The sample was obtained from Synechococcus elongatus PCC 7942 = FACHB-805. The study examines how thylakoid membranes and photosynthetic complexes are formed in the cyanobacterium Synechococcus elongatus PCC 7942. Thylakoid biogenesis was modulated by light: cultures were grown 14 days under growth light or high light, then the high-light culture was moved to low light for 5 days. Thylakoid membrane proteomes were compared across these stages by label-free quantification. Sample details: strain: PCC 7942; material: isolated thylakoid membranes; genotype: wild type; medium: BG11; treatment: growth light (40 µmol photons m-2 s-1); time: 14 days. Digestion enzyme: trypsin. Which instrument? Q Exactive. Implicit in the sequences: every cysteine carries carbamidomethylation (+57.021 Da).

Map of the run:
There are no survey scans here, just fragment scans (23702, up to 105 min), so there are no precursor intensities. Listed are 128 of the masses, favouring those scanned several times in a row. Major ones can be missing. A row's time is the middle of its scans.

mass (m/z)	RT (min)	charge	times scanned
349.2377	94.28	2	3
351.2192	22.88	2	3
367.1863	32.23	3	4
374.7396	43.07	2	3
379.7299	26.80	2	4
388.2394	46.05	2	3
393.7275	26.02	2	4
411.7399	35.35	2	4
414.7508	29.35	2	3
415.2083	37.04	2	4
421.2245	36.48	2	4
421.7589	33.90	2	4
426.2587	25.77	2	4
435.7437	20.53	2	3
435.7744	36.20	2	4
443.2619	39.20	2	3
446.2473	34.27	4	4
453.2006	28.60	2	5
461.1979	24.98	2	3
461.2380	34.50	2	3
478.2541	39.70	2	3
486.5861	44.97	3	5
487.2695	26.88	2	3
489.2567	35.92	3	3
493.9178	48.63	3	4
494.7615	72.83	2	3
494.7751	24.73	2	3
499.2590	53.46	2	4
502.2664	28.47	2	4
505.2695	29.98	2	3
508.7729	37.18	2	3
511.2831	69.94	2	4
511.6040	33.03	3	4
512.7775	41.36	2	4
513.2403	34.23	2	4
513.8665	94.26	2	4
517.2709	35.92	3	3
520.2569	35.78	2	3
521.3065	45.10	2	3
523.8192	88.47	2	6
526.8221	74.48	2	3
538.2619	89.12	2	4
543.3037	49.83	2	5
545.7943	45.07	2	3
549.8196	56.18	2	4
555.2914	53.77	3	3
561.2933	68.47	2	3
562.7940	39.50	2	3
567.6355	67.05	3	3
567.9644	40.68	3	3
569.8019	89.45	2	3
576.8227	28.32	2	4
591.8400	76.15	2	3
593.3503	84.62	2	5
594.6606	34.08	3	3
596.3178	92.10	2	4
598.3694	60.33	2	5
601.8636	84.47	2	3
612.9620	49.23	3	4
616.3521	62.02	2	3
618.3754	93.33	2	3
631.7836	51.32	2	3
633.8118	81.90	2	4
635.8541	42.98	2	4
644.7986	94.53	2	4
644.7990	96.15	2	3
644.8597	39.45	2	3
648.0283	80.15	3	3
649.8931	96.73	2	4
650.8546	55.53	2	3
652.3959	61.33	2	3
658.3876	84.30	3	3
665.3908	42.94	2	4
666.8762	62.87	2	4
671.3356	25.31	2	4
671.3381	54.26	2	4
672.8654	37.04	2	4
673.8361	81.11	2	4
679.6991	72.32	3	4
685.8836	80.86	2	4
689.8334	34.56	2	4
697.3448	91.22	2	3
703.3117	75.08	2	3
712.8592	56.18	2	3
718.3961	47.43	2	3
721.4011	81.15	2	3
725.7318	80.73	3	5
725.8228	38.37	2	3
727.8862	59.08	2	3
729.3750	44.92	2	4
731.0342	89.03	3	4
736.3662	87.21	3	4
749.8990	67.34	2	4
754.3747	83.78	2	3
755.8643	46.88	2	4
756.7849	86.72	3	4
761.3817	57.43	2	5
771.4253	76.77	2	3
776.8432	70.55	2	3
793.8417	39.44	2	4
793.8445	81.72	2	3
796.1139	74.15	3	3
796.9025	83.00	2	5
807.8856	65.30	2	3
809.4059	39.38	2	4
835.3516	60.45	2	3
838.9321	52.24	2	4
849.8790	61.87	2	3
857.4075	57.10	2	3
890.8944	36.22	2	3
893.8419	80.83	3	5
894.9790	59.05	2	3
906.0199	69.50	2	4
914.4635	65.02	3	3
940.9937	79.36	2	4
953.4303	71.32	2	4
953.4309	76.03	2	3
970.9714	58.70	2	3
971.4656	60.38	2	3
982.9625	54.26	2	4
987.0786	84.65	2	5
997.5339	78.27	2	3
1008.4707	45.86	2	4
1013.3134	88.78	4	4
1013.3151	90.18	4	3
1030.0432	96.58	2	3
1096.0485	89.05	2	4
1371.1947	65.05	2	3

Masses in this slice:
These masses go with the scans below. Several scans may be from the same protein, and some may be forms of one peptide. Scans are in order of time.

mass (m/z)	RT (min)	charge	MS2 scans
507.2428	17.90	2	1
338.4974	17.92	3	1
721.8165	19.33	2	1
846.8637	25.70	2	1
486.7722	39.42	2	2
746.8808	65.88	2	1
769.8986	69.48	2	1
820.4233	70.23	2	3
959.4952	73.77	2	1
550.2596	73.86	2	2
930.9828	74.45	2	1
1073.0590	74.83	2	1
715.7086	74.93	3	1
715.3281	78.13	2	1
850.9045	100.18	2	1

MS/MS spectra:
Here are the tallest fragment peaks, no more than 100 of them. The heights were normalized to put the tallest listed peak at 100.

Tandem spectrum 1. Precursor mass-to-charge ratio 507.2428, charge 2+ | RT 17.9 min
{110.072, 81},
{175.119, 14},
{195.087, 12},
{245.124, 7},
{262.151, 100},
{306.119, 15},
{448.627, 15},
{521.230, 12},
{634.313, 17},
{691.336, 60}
Candidate sequences:
* ANHGLSGDSR (confident)
Protein: C-phycocyanin alpha subunit (cpcA1, P13530) (or a close relative)
Interpreted peaks:
H immonium	110.072
y1	175.119
int. HG	195.087
y2-NH3	245.124
y2	262.151
b3-NH3	306.119
y5	521.230
y6	634.313
y7	691.336

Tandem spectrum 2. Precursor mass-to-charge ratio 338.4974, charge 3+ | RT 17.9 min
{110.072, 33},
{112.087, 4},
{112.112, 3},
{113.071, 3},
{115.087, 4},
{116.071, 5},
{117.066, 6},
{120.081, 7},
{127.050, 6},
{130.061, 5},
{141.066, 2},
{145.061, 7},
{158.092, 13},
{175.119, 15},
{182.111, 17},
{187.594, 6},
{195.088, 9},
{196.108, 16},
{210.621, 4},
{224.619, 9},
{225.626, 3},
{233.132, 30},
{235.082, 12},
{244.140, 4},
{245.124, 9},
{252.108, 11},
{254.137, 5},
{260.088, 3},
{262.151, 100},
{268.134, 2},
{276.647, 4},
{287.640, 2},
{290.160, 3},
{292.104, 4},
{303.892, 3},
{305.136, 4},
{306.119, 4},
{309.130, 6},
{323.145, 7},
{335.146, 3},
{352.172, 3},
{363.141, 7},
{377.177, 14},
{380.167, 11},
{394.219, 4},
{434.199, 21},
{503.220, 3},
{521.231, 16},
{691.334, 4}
Same neutral mass as scan 1, at another charge and at about the same time. Recurring here: that scan's y1, y2, y5 and y7.
Candidate sequences:
* ANHGLSGDSR (confident)
Protein: C-phycocyanin alpha subunit (cpcA1, P13530) (or a close relative)
Interpreted peaks:
H immonium	110.072
R-NH3 immonium	112.087
int. SG-CO	117.066
int. SG-H2O	127.050
int. SG	145.061
a2	158.092
y1	175.119
int. HG	195.088
y2-H2O	244.140
y2-NH3	245.124
int. NH	252.108
int. SGD	260.088
y2	262.151
b3-H2O	305.136
b3-NH3	306.119
int. NHG	309.130
b3	323.145
a4	352.172
b4-NH3	363.141
y3	377.177
b4	380.167
y4	434.199
y5-H2O	503.220
y5	521.231
y7	691.334

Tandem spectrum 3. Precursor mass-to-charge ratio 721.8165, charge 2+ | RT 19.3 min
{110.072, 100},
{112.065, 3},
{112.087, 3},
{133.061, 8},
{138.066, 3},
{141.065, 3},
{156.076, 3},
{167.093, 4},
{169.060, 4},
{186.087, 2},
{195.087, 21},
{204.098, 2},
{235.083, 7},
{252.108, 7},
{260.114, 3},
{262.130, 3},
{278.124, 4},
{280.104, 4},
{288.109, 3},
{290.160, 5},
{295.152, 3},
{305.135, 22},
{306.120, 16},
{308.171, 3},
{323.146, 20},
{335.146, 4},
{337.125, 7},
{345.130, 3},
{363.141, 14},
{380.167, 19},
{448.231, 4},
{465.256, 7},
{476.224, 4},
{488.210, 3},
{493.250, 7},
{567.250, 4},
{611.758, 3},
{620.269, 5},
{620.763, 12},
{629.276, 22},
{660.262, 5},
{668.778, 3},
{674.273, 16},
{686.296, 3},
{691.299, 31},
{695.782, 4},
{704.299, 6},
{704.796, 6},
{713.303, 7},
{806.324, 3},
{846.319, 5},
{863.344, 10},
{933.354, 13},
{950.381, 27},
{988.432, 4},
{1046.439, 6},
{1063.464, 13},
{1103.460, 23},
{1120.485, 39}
Compared with scan 1, the neutral mass is about 429.15 Da heavier. Shifted by that mass: scan 1's y2 to 691.299 (y6 here), y5 to 950.381 (y9 here), y6 to 1063.464 (y10 here), y7 to 1120.485 (y11 here).
Candidate sequences:
* ANHGLSGDSRDEAN (confident)
Protein: C-phycocyanin alpha subunit (cpcA1, P13530) (or a close relative)
Interpreted peaks:
H immonium	110.072
R-NH3 immonium	112.087
y1	133.061
int. HG-CO	167.093
b2-NH3	169.060
b2	186.087
int. HG	195.087
y2	204.098
int. NH	252.108
a3	295.152
b3-H2O	305.135
b3-NH3	306.120
int. HGL	308.171
b3	323.146
b4-NH3	363.141
b4	380.167
a5	465.256
b5-NH3	476.224
int. SRDE	488.210
b5	493.250
b12-NH3^2+	611.758
b12^2+	620.269
y12-NH3^2+	620.763
y12^2+	629.276
y6-NH3	674.273
y13^2+	686.296
y6	691.299
p-NH3^2+	713.303
y7	806.324
y8-NH3	846.319
y8	863.344
y9-NH3	933.354
y9	950.381
y10-NH3	1046.439
y10	1063.464
y11-NH3	1103.460
y11	1120.485

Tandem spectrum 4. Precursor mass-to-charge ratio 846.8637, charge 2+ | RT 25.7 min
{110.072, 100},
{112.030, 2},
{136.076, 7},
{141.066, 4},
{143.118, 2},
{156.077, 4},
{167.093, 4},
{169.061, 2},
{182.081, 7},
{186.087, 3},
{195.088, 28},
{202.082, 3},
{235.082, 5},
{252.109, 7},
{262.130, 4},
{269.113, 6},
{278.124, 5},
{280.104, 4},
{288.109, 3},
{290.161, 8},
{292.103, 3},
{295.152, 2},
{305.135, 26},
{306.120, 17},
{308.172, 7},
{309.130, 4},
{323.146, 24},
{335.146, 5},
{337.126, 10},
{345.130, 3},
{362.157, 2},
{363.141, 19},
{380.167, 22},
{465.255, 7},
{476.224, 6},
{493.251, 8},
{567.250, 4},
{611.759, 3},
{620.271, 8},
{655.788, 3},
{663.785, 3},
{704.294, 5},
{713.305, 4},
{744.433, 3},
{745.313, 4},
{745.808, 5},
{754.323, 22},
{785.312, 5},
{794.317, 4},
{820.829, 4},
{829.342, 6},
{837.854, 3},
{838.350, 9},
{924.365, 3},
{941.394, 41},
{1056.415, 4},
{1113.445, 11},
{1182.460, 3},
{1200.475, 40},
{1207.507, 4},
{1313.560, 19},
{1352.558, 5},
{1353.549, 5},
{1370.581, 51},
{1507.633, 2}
Relative to scan 3, this peptide measures about 250.09 Da heavier. The peaks in common include scan 3's b2, b3, b4, b5 and b12^2+. Shifted by that mass: that scan's y6 to 941.394 (y8 here), y7 to 1056.415 (y9 here), y8 to 1113.445 (y10 here), y9 to 1200.475 (y11 here), y10 to 1313.560 (y12 here).
Candidate sequences:
* ANHGLSGDSRDEANSY (confident)
Protein: C-phycocyanin alpha subunit (cpcA1, P13530) (or a close relative)
Interpreted peaks:
H immonium	110.072
Y immonium	136.076
int. HG-CO	167.093
b2-NH3	169.061
y1	182.081
b2	186.087
int. HG	195.088
int. NS	202.082
int. NH	252.109
y2	269.113
a3	295.152
b3-H2O	305.135
b3-NH3	306.120
int. HGL	308.172
int. NHG	309.130
b3	323.146
b4-H2O	362.157
b4-NH3	363.141
b4	380.167
a5	465.255
b5-NH3	476.224
b5	493.251
b12-NH3^2+	611.759
b12^2+	620.271
b13^2+	655.788
b14-NH3^2+	704.294
y14-H2O^2+	745.313
y14-NH3^2+	745.808
y14^2+	754.323
p-H2O^2+	837.854
p-NH3^2+	838.350
y8-NH3	924.365
y8	941.394
y9	1056.415
y10	1113.445
y11-H2O	1182.460
y11	1200.475
y12	1313.560
y13-H2O	1352.558
y13-NH3	1353.549
y13	1370.581
y14	1507.633

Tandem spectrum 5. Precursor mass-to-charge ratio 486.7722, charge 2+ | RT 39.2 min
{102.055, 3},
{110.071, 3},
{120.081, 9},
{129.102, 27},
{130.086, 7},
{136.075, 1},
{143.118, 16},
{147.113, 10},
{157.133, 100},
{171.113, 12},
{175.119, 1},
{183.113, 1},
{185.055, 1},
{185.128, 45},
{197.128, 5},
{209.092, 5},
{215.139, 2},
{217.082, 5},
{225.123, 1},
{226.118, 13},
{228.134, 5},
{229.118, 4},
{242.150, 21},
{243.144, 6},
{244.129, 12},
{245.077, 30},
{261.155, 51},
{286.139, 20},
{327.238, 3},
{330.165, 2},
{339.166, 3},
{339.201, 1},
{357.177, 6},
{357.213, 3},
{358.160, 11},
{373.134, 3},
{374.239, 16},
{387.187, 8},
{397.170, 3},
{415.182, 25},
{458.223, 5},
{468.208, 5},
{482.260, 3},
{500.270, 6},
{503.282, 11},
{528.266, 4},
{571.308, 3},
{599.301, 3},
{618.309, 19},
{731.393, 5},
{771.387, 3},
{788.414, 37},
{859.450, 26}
Candidate sequences:
* LAGLDEINK (confident)
Protein: C-phycocyanin alpha subunit (cpcA1, P13530) (or a close relative)
Interpreted peaks:
E immonium	102.055
y1-H2O	129.102
y1-NH3	130.086
int. GL-CO	143.118
y1	147.113
a2	157.133
int. GL	171.113
b2	185.128
int. DE-CO	217.082
int. IN	228.134
int. LD	229.118
b3	242.150
y2-H2O	243.144
y2-NH3	244.129
int. DE	245.077
y2	261.155
int. GLD	286.139
int. EIN-H2O	339.166
int. EIN	357.177
y3-NH3	357.213
int. LDE	358.160
y3	374.239
int. GLDE	415.182
y4	503.282
a6	571.308
b6	599.301
y5	618.309
y6	731.393
y7-NH3	771.387
y7	788.414
y8	859.450

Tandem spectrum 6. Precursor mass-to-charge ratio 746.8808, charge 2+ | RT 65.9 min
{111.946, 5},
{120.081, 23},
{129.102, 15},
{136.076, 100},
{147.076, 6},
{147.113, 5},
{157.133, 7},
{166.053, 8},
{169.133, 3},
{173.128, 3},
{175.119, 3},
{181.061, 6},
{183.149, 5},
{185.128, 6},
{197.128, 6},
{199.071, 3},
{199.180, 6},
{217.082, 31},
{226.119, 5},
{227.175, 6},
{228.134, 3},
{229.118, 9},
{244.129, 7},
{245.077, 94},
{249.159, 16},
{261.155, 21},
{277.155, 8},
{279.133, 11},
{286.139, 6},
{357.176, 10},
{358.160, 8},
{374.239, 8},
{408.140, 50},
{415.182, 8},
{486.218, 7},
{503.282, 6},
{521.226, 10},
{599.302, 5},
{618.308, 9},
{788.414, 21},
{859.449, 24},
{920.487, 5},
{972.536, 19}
Relative to scan 5, this peptide measures about 520.22 Da heavier. Recurring here: scan 5's y1, y2, y3, y4, y5, y7 and y8.
Candidate sequences:
* DEYLLAGLDEINK (confident)
Protein: C-phycocyanin alpha subunit (cpcA1, P13530) (or a close relative)
Interpreted peaks:
y1-H2O	129.102
Y immonium	136.076
y1	147.113
int. LA-CO	157.133
int. LA	185.128
int. LL-CO	199.180
a2	217.082
int. LL	227.175
int. IN	228.134
int. LD	229.118
y2-NH3	244.129
b2	245.077
int. YL-CO	249.159
y2	261.155
int. YL	277.155
int. GLD	286.139
int. EIN	357.176
int. LDE	358.160
y3	374.239
b3	408.140
int. GLDE	415.182
y4	503.282
b4	521.226
y5	618.308
y7	788.414
y8	859.449
y9	972.536

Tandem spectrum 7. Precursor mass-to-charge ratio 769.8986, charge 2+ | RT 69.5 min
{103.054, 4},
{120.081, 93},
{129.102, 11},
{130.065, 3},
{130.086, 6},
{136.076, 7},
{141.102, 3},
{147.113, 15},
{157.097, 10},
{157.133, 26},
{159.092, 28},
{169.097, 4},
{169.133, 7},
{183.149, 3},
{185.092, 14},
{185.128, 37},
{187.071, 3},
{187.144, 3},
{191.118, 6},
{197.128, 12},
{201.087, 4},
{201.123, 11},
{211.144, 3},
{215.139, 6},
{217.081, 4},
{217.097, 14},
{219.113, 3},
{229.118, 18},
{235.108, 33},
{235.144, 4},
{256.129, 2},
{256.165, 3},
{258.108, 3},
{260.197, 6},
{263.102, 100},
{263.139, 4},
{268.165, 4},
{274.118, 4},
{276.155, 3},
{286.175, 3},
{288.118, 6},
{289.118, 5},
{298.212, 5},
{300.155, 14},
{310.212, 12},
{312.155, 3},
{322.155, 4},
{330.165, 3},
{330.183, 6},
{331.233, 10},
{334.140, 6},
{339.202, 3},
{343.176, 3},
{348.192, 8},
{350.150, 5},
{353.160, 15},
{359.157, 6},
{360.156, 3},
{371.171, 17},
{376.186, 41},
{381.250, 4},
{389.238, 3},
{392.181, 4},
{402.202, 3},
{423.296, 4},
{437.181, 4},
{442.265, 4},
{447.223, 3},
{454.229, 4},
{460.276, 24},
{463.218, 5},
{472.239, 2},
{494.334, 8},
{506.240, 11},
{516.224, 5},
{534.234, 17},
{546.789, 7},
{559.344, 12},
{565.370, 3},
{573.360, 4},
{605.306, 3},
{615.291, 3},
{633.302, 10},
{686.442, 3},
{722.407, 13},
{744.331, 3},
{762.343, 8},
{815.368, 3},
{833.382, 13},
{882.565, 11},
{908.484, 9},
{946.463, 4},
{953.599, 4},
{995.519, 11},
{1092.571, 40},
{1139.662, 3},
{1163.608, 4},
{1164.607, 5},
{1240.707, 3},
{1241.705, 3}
Candidate sequences:
* FDLAPSWYVEALK (confident)
Protein: C-phycocyanin alpha subunit (cpcA1, P13530) (or a close relative)
Interpreted peaks:
F immonium	120.081
y1-H2O	129.102
y1-NH3	130.086
Y immonium	136.076
int. AP-CO	141.102
y1	147.113
int. PS-CO	157.097
int. LA-CO	157.133
W immonium	159.092
int. AP	169.097
int. PS	185.092
int. LA	185.128
int. EA	201.087
int. DL-CO	201.123
int. DL	229.118
a2	235.108
int. YV-CO	235.144
int. APS	256.129
y2	260.197
b2	263.102
int. YV	263.139
int. SW	274.118
int. DLA	300.155
int. WY-CO	322.155
y3	331.233
a3	348.192
int. WY	350.150
int. PSW-H2O	353.160
int. PSW	371.171
b3	376.186
int. YVE	392.181
int. SWY	437.181
y4-H2O	442.265
b4	447.223
y4	460.276
int. YVEA	463.218
int. PSWY	534.234
y9^2+	546.789
y5	559.344
int. PSWYV	633.302
y6	722.407
int. PSWYVE	762.343
y7	908.484
y8	995.519
y9	1092.571
y10	1163.608
y10 iso1	1164.607

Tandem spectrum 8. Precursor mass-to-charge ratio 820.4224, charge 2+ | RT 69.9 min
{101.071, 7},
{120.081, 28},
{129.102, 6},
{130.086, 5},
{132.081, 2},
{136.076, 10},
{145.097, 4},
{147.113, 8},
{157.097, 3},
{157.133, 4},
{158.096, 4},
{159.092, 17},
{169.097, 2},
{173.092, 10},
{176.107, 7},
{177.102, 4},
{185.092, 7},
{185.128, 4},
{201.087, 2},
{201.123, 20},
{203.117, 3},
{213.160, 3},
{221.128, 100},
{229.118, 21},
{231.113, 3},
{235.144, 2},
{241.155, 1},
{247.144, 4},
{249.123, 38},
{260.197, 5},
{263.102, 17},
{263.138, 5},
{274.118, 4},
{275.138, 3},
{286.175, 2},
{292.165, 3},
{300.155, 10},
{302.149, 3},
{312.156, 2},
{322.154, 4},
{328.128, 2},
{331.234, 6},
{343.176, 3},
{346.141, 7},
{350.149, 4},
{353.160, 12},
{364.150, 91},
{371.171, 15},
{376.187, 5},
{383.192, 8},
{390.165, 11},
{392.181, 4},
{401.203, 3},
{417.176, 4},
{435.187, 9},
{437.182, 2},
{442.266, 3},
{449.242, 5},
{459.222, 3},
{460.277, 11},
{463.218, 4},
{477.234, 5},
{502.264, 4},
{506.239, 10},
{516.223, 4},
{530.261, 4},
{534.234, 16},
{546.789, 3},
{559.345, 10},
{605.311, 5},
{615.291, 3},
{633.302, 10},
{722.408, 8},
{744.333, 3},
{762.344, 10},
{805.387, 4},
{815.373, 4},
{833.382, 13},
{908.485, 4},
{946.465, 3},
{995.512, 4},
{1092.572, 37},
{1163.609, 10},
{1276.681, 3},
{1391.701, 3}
Relative to scan 7, the neutral mass is about 101.05 Da heavier. Shared peaks include scan 7's y4, y5, y6, y7, y8, y9, y9^2+ and y10. Moved by the same mass: scan 7's b2 to 364.150 (b3 here), b3 to 477.234 (b4 here).
Candidate sequences:
* TFDLAPSWYVEALK (confident)
Protein: C-phycocyanin alpha subunit (cpcA1, P13530) (or a close relative)
Interpreted peaks:
F immonium	120.081
y1-H2O	129.102
y1-NH3	130.086
Y immonium	136.076
y1	147.113
int. PS-CO	157.097
int. LA-CO	157.133
W immonium	159.092
int. AP	169.097
int. EA-CO	173.092
int. PS	185.092
int. LA	185.128
int. EA	201.087
int. DL-CO	201.123
a2	221.128
int. DL	229.118
b2-H2O	231.113
int. YV-CO	235.144
b2	249.123
y2	260.197
int. FD	263.102
int. YV	263.138
int. SW	274.118
int. DLA	300.155
int. WY-CO	322.154
y3	331.234
b3-H2O	346.141
int. WY	350.149
int. PSW-H2O	353.160
b3	364.150
int. PSW	371.171
int. FDL	376.187
int. YVE	392.181
int. SWY	437.182
y4-H2O	442.266
a4	449.242
b4-H2O	459.222
y4	460.277
int. YVEA	463.218
b4	477.234
b5-H2O	530.261
int. PSWY	534.234
y9^2+	546.789
y5	559.345
int. PSWYV	633.302
y6	722.408
int. PSWYVE	762.344
y7	908.485
y8	995.512
y9	1092.572
y10	1163.609

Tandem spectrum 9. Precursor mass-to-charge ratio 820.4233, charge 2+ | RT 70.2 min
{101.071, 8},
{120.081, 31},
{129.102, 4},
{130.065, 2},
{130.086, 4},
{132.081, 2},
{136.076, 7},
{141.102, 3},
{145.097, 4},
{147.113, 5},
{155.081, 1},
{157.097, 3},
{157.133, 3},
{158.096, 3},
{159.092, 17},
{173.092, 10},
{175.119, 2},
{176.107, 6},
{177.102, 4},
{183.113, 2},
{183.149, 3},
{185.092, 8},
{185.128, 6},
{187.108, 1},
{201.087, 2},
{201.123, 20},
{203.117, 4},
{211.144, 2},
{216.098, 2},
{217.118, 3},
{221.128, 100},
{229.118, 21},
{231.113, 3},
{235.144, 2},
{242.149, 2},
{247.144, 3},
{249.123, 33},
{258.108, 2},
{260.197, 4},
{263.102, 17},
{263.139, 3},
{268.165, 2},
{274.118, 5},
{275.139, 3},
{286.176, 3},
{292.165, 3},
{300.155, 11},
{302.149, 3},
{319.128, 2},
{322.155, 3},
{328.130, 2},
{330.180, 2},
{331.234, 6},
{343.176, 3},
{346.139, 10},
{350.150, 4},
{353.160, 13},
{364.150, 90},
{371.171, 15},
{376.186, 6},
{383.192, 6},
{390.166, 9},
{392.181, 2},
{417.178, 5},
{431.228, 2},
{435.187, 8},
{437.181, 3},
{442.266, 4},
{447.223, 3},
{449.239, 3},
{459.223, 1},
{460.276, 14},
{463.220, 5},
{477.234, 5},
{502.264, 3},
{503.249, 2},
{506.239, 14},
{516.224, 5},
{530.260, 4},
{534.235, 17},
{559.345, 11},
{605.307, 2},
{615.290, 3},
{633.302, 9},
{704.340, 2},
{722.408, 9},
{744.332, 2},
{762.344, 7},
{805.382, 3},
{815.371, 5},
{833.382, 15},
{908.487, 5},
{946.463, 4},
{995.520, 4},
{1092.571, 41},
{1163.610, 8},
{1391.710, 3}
Same precursor as scan 8 and at about the same time. The peaks in common include scan 8's y3, y4, y5, y6, y7, y8, y9 and y10.
Candidate sequences:
* TFDLAPSWYVEALK (confident)
Protein: C-phycocyanin alpha subunit (cpcA1, P13530) (or a close relative)
Interpreted peaks:
F immonium	120.081
y1-H2O	129.102
y1-NH3	130.086
Y immonium	136.076
y1	147.113
int. PS-CO	157.097
int. LA-CO	157.133
W immonium	159.092
int. EA-CO	173.092
int. PS	185.092
int. LA	185.128
int. EA	201.087
int. DL-CO	201.123
a2	221.128
int. DL	229.118
b2-H2O	231.113
int. YV-CO	235.144
b2	249.123
y2	260.197
int. FD	263.102
int. YV	263.139
int. SW	274.118
int. DLA	300.155
int. WY-CO	322.155
y3	331.234
b3-H2O	346.139
int. WY	350.150
int. PSW-H2O	353.160
b3	364.150
int. PSW	371.171
int. FDL	376.186
int. YVE	392.181
int. SWY	437.181
y4-H2O	442.266
int. FDLA	447.223
a4	449.239
b4-H2O	459.223
y4	460.276
int. YVEA	463.220
b4	477.234
b5-H2O	530.260
int. PSWY	534.235
y5	559.345
int. PSWYV	633.302
y6	722.408
int. PSWYVE	762.344
y7	908.487
y8	995.520
y9	1092.571
y10	1163.610
y12	1391.710

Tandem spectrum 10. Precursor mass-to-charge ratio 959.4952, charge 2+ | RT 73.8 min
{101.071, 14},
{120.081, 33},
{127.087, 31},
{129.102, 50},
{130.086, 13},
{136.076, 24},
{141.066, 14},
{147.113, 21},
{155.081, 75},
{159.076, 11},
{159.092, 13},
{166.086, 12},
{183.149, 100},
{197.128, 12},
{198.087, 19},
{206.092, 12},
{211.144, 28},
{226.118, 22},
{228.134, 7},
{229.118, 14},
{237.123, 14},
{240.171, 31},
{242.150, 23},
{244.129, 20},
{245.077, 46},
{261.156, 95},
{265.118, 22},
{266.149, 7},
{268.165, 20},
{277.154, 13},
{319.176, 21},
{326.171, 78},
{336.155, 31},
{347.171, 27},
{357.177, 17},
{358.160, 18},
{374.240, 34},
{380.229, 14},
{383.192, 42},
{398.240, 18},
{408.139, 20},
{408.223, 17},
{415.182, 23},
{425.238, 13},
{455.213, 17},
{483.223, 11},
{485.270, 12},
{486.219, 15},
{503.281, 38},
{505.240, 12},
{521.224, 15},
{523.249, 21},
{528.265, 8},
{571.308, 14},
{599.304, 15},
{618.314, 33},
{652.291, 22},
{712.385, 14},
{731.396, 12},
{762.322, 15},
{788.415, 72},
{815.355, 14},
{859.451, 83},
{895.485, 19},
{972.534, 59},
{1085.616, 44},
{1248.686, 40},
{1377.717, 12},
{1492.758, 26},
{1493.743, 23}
Compared with scan 6, the neutral mass is about 425.23 Da heavier. The peaks in common include that scan's y1, y2, y3, y4, y5, y7, y8 and y9.
Candidate sequences:
* GTGPIDEYLLAGLDEINK (confident)
Protein: C-phycocyanin alpha subunit (cpcA1, P13530) (or a close relative)
Interpreted peaks:
int. GP-CO	127.087
y1-H2O	129.102
y1-NH3	130.086
Y immonium	136.076
b2-H2O	141.066
y1	147.113
int. GP	155.081
b2	159.076
int. PI-CO	183.149
b3-H2O	198.087
int. PI	211.144
int. IN	228.134
int. ID	229.118
int. LAG	242.150
y2-NH3	244.129
int. DE	245.077
y2	261.156
int. GPI	268.165
int. YL	277.154
int. PID	326.171
int. EIN	357.177
int. IDE	358.160
y3	374.240
int. GPID	383.192
int. DEY	408.139
b5-H2O	408.223
int. GLDE	415.182
int. PIDE	455.213
y4-H2O	485.270
y4	503.281
int. IDEY	521.224
b6-H2O	523.249
y5	618.314
b7-H2O	652.291
y6	731.396
y7	788.415
b8-H2O	815.355
y8	859.451
y9	972.534
y10	1085.616
y11	1248.686
y12	1377.717
y13	1492.758

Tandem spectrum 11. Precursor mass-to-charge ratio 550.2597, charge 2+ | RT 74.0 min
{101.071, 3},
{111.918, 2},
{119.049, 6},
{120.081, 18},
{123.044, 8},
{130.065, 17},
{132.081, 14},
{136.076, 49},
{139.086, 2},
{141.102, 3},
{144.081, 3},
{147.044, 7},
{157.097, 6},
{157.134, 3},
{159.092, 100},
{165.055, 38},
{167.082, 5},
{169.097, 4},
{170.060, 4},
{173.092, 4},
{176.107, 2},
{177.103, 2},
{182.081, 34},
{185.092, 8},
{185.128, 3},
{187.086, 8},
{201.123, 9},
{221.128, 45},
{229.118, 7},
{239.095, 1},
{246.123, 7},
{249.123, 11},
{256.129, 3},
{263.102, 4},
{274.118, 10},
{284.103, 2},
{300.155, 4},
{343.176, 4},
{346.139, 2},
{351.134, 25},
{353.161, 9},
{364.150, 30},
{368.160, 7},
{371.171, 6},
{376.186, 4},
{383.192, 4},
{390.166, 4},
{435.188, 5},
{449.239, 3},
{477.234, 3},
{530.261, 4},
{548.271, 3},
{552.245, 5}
Relative to scan 8, the neutral mass is about 540.33 Da lighter. Shared peaks include scan 8's b2, b3 and b4. Moved by the same mass: scan 8's y6 to 182.081 (y1 here), y7 to 368.160 (y2 here), y9 to 552.245 (y4 here).
Candidate sequences:
* TFDLAPSWY (confident)
Protein: C-phycocyanin alpha subunit (cpcA1, P13530) (or a close relative)
Interpreted peaks:
F immonium	120.081
Y immonium	136.076
int. AP-CO	141.102
int. PS-CO	157.097
int. LA-CO	157.134
W immonium	159.092
int. PS-H2O	167.082
int. AP	169.097
y1	182.081
int. PS	185.092
int. LA	185.128
int. DL-CO	201.123
a2	221.128
int. DL	229.118
int. SW-CO	246.123
b2	249.123
int. APS	256.129
int. FD	263.102
int. SW	274.118
int. DLA	300.155
b3-H2O	346.139
int. PSW-H2O	353.161
b3	364.150
y2	368.160
int. PSW	371.171
int. FDL	376.186
a4	449.239
b4	477.234
b5-H2O	530.261
b5	548.271
y4	552.245

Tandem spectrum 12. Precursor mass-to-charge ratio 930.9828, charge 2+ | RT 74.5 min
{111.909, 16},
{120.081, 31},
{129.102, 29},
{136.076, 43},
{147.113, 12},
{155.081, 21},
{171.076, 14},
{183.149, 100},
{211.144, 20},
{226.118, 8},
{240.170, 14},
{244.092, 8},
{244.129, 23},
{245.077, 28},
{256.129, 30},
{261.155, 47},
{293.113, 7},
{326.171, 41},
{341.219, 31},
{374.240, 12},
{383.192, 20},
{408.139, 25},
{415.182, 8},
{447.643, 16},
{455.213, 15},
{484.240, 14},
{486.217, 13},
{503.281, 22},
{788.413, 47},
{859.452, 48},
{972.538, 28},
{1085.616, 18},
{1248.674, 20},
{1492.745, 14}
Compared with scan 10, the neutral mass is about 57.02 Da lighter. The peaks in common include scan 10's y3, y4, y7, y8, y9, y10, y11 and y13.
Candidate sequences:
* TGPIDEYLLAGLDEINK (confident)
Protein: C-phycocyanin alpha subunit (cpcA1, P13530) (or a close relative)
Interpreted peaks:
y1-H2O	129.102
Y immonium	136.076
y1	147.113
int. GP	155.081
int. PI-CO	183.149
int. PI	211.144
y2-NH3	244.129
int. DE	245.077
b3	256.129
y2	261.155
int. EY	293.113
int. PID	326.171
y3	374.240
int. GPID	383.192
int. DEY	408.139
int. GLDE	415.182
int. PIDE	455.213
b5	484.240
y4	503.281
y7	788.413
y8	859.452
y9	972.538
y10	1085.616
y11	1248.674
y13	1492.745

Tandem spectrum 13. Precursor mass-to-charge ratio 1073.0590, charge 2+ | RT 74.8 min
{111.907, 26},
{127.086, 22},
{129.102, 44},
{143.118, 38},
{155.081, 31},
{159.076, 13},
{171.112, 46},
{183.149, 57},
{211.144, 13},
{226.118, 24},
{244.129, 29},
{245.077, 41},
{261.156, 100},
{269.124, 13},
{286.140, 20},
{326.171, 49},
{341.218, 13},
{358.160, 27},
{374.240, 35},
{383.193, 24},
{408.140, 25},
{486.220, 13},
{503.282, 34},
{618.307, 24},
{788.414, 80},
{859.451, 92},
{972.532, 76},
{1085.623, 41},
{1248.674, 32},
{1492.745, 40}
Compared with scan 10, the neutral mass is about 227.13 Da heavier. The peaks in common include that scan's y4, y5, y7, y8, y9, y10, y11 and y13.
Candidate sequences:
* VAGGTGPIDEYLLAGLDEINK (confident)
Protein: C-phycocyanin alpha subunit (cpcA1, P13530) (or a close relative)
Interpreted peaks:
int. GP-CO	127.086
y1-H2O	129.102
a2	143.118
int. GP	155.081
int. GT	159.076
b2	171.112
int. PI-CO	183.149
int. PI	211.144
y2-NH3	244.129
int. DE	245.077
y2	261.156
int. GLD	286.140
int. PID	326.171
int. IDE	358.160
y3	374.240
int. GPID	383.193
int. DEY	408.140
y4	503.282
y5	618.307
y7	788.414
y8	859.451
y9	972.532
y10	1085.623
y11	1248.674
y13	1492.745

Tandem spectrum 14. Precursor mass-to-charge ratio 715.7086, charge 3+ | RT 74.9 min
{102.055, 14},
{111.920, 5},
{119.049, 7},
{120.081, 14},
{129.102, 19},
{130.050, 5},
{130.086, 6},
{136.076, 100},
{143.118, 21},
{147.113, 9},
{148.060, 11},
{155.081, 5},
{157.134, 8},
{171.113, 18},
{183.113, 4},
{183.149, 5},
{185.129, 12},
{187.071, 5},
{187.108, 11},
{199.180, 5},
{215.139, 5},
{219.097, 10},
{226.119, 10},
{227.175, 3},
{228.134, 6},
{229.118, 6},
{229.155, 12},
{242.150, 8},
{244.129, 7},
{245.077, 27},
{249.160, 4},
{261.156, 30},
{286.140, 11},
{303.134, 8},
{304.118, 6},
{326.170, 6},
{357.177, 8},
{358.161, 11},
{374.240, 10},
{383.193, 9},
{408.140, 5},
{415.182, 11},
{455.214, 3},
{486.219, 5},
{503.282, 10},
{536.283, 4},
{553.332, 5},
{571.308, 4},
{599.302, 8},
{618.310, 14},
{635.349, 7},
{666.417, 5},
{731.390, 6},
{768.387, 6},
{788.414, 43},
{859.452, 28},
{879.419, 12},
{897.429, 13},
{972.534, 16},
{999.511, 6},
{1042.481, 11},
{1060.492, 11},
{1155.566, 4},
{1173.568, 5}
Same neutral mass as scan 13, in a different charge state and at about the same time. Recurring here: that scan's b2, y2, y3, y4, y5, y7, y8 and y9.
Candidate sequences:
* VAGGTGPIDEYLLAGLDEINK (confident)
Protein: C-phycocyanin alpha subunit (cpcA1, P13530) (or a close relative)
Interpreted peaks:
E immonium	102.055
y1-H2O	129.102
y1-NH3	130.086
Y immonium	136.076
a2	143.118
y1	147.113
int. GP	155.081
int. LA-CO	157.134
b2	171.113
int. LA	185.129
int. LL-CO	199.180
int. LL	227.175
b3	228.134
int. ID	229.118
int. LAG	242.150
y2-NH3	244.129
int. DE	245.077
y2	261.156
int. GLD	286.140
int. PID	326.170
int. EIN	357.177
int. IDE	358.161
y3	374.240
int. GPID	383.193
int. DEY	408.140
int. GLDE	415.182
int. PIDE	455.214
y4	503.282
y5	618.310
b8-H2O	635.349
y6	731.390
b9	768.387
y7	788.414
y8	859.452
b10-H2O	879.419
b10	897.429
y9	972.534
b11-H2O	1042.481
b11	1060.492
b12-H2O	1155.566
b12	1173.568

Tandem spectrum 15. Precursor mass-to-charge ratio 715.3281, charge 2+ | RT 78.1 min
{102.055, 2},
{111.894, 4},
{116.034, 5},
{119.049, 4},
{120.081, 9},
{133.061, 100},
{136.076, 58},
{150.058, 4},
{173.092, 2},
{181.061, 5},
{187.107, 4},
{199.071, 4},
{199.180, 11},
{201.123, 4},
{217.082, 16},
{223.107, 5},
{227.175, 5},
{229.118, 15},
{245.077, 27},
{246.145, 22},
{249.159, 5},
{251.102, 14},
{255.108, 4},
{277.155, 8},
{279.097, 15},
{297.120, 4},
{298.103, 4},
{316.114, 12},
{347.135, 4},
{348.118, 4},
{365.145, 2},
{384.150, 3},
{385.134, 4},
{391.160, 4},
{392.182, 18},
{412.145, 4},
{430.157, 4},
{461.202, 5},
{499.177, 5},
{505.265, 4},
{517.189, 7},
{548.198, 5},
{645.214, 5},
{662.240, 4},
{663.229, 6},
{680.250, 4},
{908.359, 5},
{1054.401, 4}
Candidate sequences:
* DEANSYIDYLIN (confident)
Protein: C-phycocyanin alpha subunit (cpcA1, P13530) (or a close relative)
Interpreted peaks:
E immonium	102.055
y1-NH3	116.034
y1	133.061
Y immonium	136.076
int. LI-CO	199.180
a2	217.082
int. SY-CO	223.107
int. LI	227.175
y2-NH3	229.118
b2	245.077
y2	246.145
int. YI-CO	249.159
int. SY	251.102
int. YI	277.155
int. DY	279.097
b3-H2O	298.103
b3	316.114
int. NSY-H2O	347.135
int. NSY	365.145
int. YID	392.182
b4-H2O	412.145
b4	430.157
b5-H2O	499.177
y4-NH3	505.265
b5	517.189
b6-H2O	662.240
b6-NH3	663.229
b6	680.250
b8	908.359
b9-NH3	1054.401

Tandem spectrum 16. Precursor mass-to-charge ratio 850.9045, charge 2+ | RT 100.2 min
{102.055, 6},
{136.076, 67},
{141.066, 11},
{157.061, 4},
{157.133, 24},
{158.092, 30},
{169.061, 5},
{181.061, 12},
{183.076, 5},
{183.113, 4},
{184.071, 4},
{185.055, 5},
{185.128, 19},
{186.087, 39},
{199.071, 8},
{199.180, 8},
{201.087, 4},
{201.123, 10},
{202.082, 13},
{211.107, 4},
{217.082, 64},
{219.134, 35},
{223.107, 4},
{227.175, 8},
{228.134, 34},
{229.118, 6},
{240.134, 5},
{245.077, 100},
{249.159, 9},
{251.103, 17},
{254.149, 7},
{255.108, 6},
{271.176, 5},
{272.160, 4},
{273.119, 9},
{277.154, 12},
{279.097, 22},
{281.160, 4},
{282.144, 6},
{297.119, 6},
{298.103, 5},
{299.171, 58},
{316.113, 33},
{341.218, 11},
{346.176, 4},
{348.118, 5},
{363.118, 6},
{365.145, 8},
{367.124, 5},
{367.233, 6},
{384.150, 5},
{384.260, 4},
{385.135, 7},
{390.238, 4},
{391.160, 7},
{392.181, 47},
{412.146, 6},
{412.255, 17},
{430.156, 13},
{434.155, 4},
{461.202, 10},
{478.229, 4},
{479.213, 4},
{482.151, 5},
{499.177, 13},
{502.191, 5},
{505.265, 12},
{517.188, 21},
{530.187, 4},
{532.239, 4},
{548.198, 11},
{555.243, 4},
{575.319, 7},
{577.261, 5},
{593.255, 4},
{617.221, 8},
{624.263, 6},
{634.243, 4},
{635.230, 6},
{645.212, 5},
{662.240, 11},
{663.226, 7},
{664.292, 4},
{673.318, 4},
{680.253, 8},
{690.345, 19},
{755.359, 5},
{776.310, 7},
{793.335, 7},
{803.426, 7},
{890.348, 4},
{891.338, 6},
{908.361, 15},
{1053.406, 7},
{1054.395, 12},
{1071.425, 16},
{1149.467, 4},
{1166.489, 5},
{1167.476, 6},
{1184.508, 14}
Against scan 15, the neutral mass is about 271.15 Da heavier. The peaks in common include that scan's b2, b3, b4, b5, b6 and b8.
Candidate sequences:
* DEANSYIDYLINALS (confident)
Protein: C-phycocyanin alpha subunit (cpcA1, P13530) (or a close relative)
Interpreted peaks:
E immonium	102.055
Y immonium	136.076
int. AL-CO	157.133
int. AN-CO	158.092
int. EA-H2O	183.076
int. NS-H2O	184.071
int. AL	185.128
int. AN	186.087
int. LI-CO	199.180
int. EA	201.087
y2-H2O	201.123
int. NS	202.082
a2	217.082
y2	219.134
int. SY-CO	223.107
int. LI	227.175
int. IN	228.134
int. ID	229.118
b2	245.077
int. YI-CO	249.159
int. SY	251.103
int. ANS-H2O	255.108
y3-H2O	272.160
int. ANS	273.119
int. YI	277.154
int. DY	279.097
b3-H2O	298.103
int. INA	299.171
b3	316.113
int. LIN	341.218
int. NSY	365.145
int. YLI	390.238
int. YID	392.181
b4-H2O	412.146
int. LINA	412.255
b4	430.156
int. NSYI	478.229
int. SYID	479.213
b5-H2O	499.177
int. IDYL	505.265
b5	517.188
int. YIDY	555.243
b6-H2O	662.240
b6-NH3	663.226
b6	680.253
b7-NH3	776.310
b7	793.335
b8-H2O	890.348
b8-NH3	891.338
b8	908.361
b9-H2O	1053.406
b9-NH3	1054.395
b9	1071.425
b10-H2O	1166.489
b10-NH3	1167.476
b10	1184.508

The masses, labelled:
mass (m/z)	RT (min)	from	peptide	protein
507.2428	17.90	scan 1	ANHGLSGDSR	cpcA1 (or a close relative)
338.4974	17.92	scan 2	ANHGLSGDSR	cpcA1 (or a close relative)
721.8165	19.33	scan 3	ANHGLSGDSRDEAN	cpcA1 (or a close relative)
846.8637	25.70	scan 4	ANHGLSGDSRDEANSY	cpcA1 (or a close relative)
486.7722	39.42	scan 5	LAGLDEINK	cpcA1 (or a close relative)
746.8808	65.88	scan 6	DEYLLAGLDEINK	cpcA1 (or a close relative)
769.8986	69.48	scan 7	FDLAPSWYVEALK	cpcA1 (or a close relative)
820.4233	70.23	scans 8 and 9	TFDLAPSWYVEALK	cpcA1 (or a close relative)
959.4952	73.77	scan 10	GTGPIDEYLLAGLDEINK	cpcA1 (or a close relative)
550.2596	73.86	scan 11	TFDLAPSWY	cpcA1 (or a close relative)
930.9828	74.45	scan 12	TGPIDEYLLAGLDEINK	cpcA1 (or a close relative)
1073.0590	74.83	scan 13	VAGGTGPIDEYLLAGLDEINK	cpcA1 (or a close relative)
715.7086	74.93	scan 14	VAGGTGPIDEYLLAGLDEINK	cpcA1 (or a close relative)
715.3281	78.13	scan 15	DEANSYIDYLIN	cpcA1 (or a close relative)
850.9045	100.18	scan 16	DEANSYIDYLINALS	cpcA1 (or a close relative)

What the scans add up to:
- Scans 1, 2, 3, 4, 5, 6, 7, 8, 9, 10, 11, 12, 13, 14, 15 and 16: 13 peptides of C-phycocyanin alpha subunit (cpcA1, P13530). These scans cover residues 101-135 and 139-163 of its 163 residues. Each could also come from a close relative.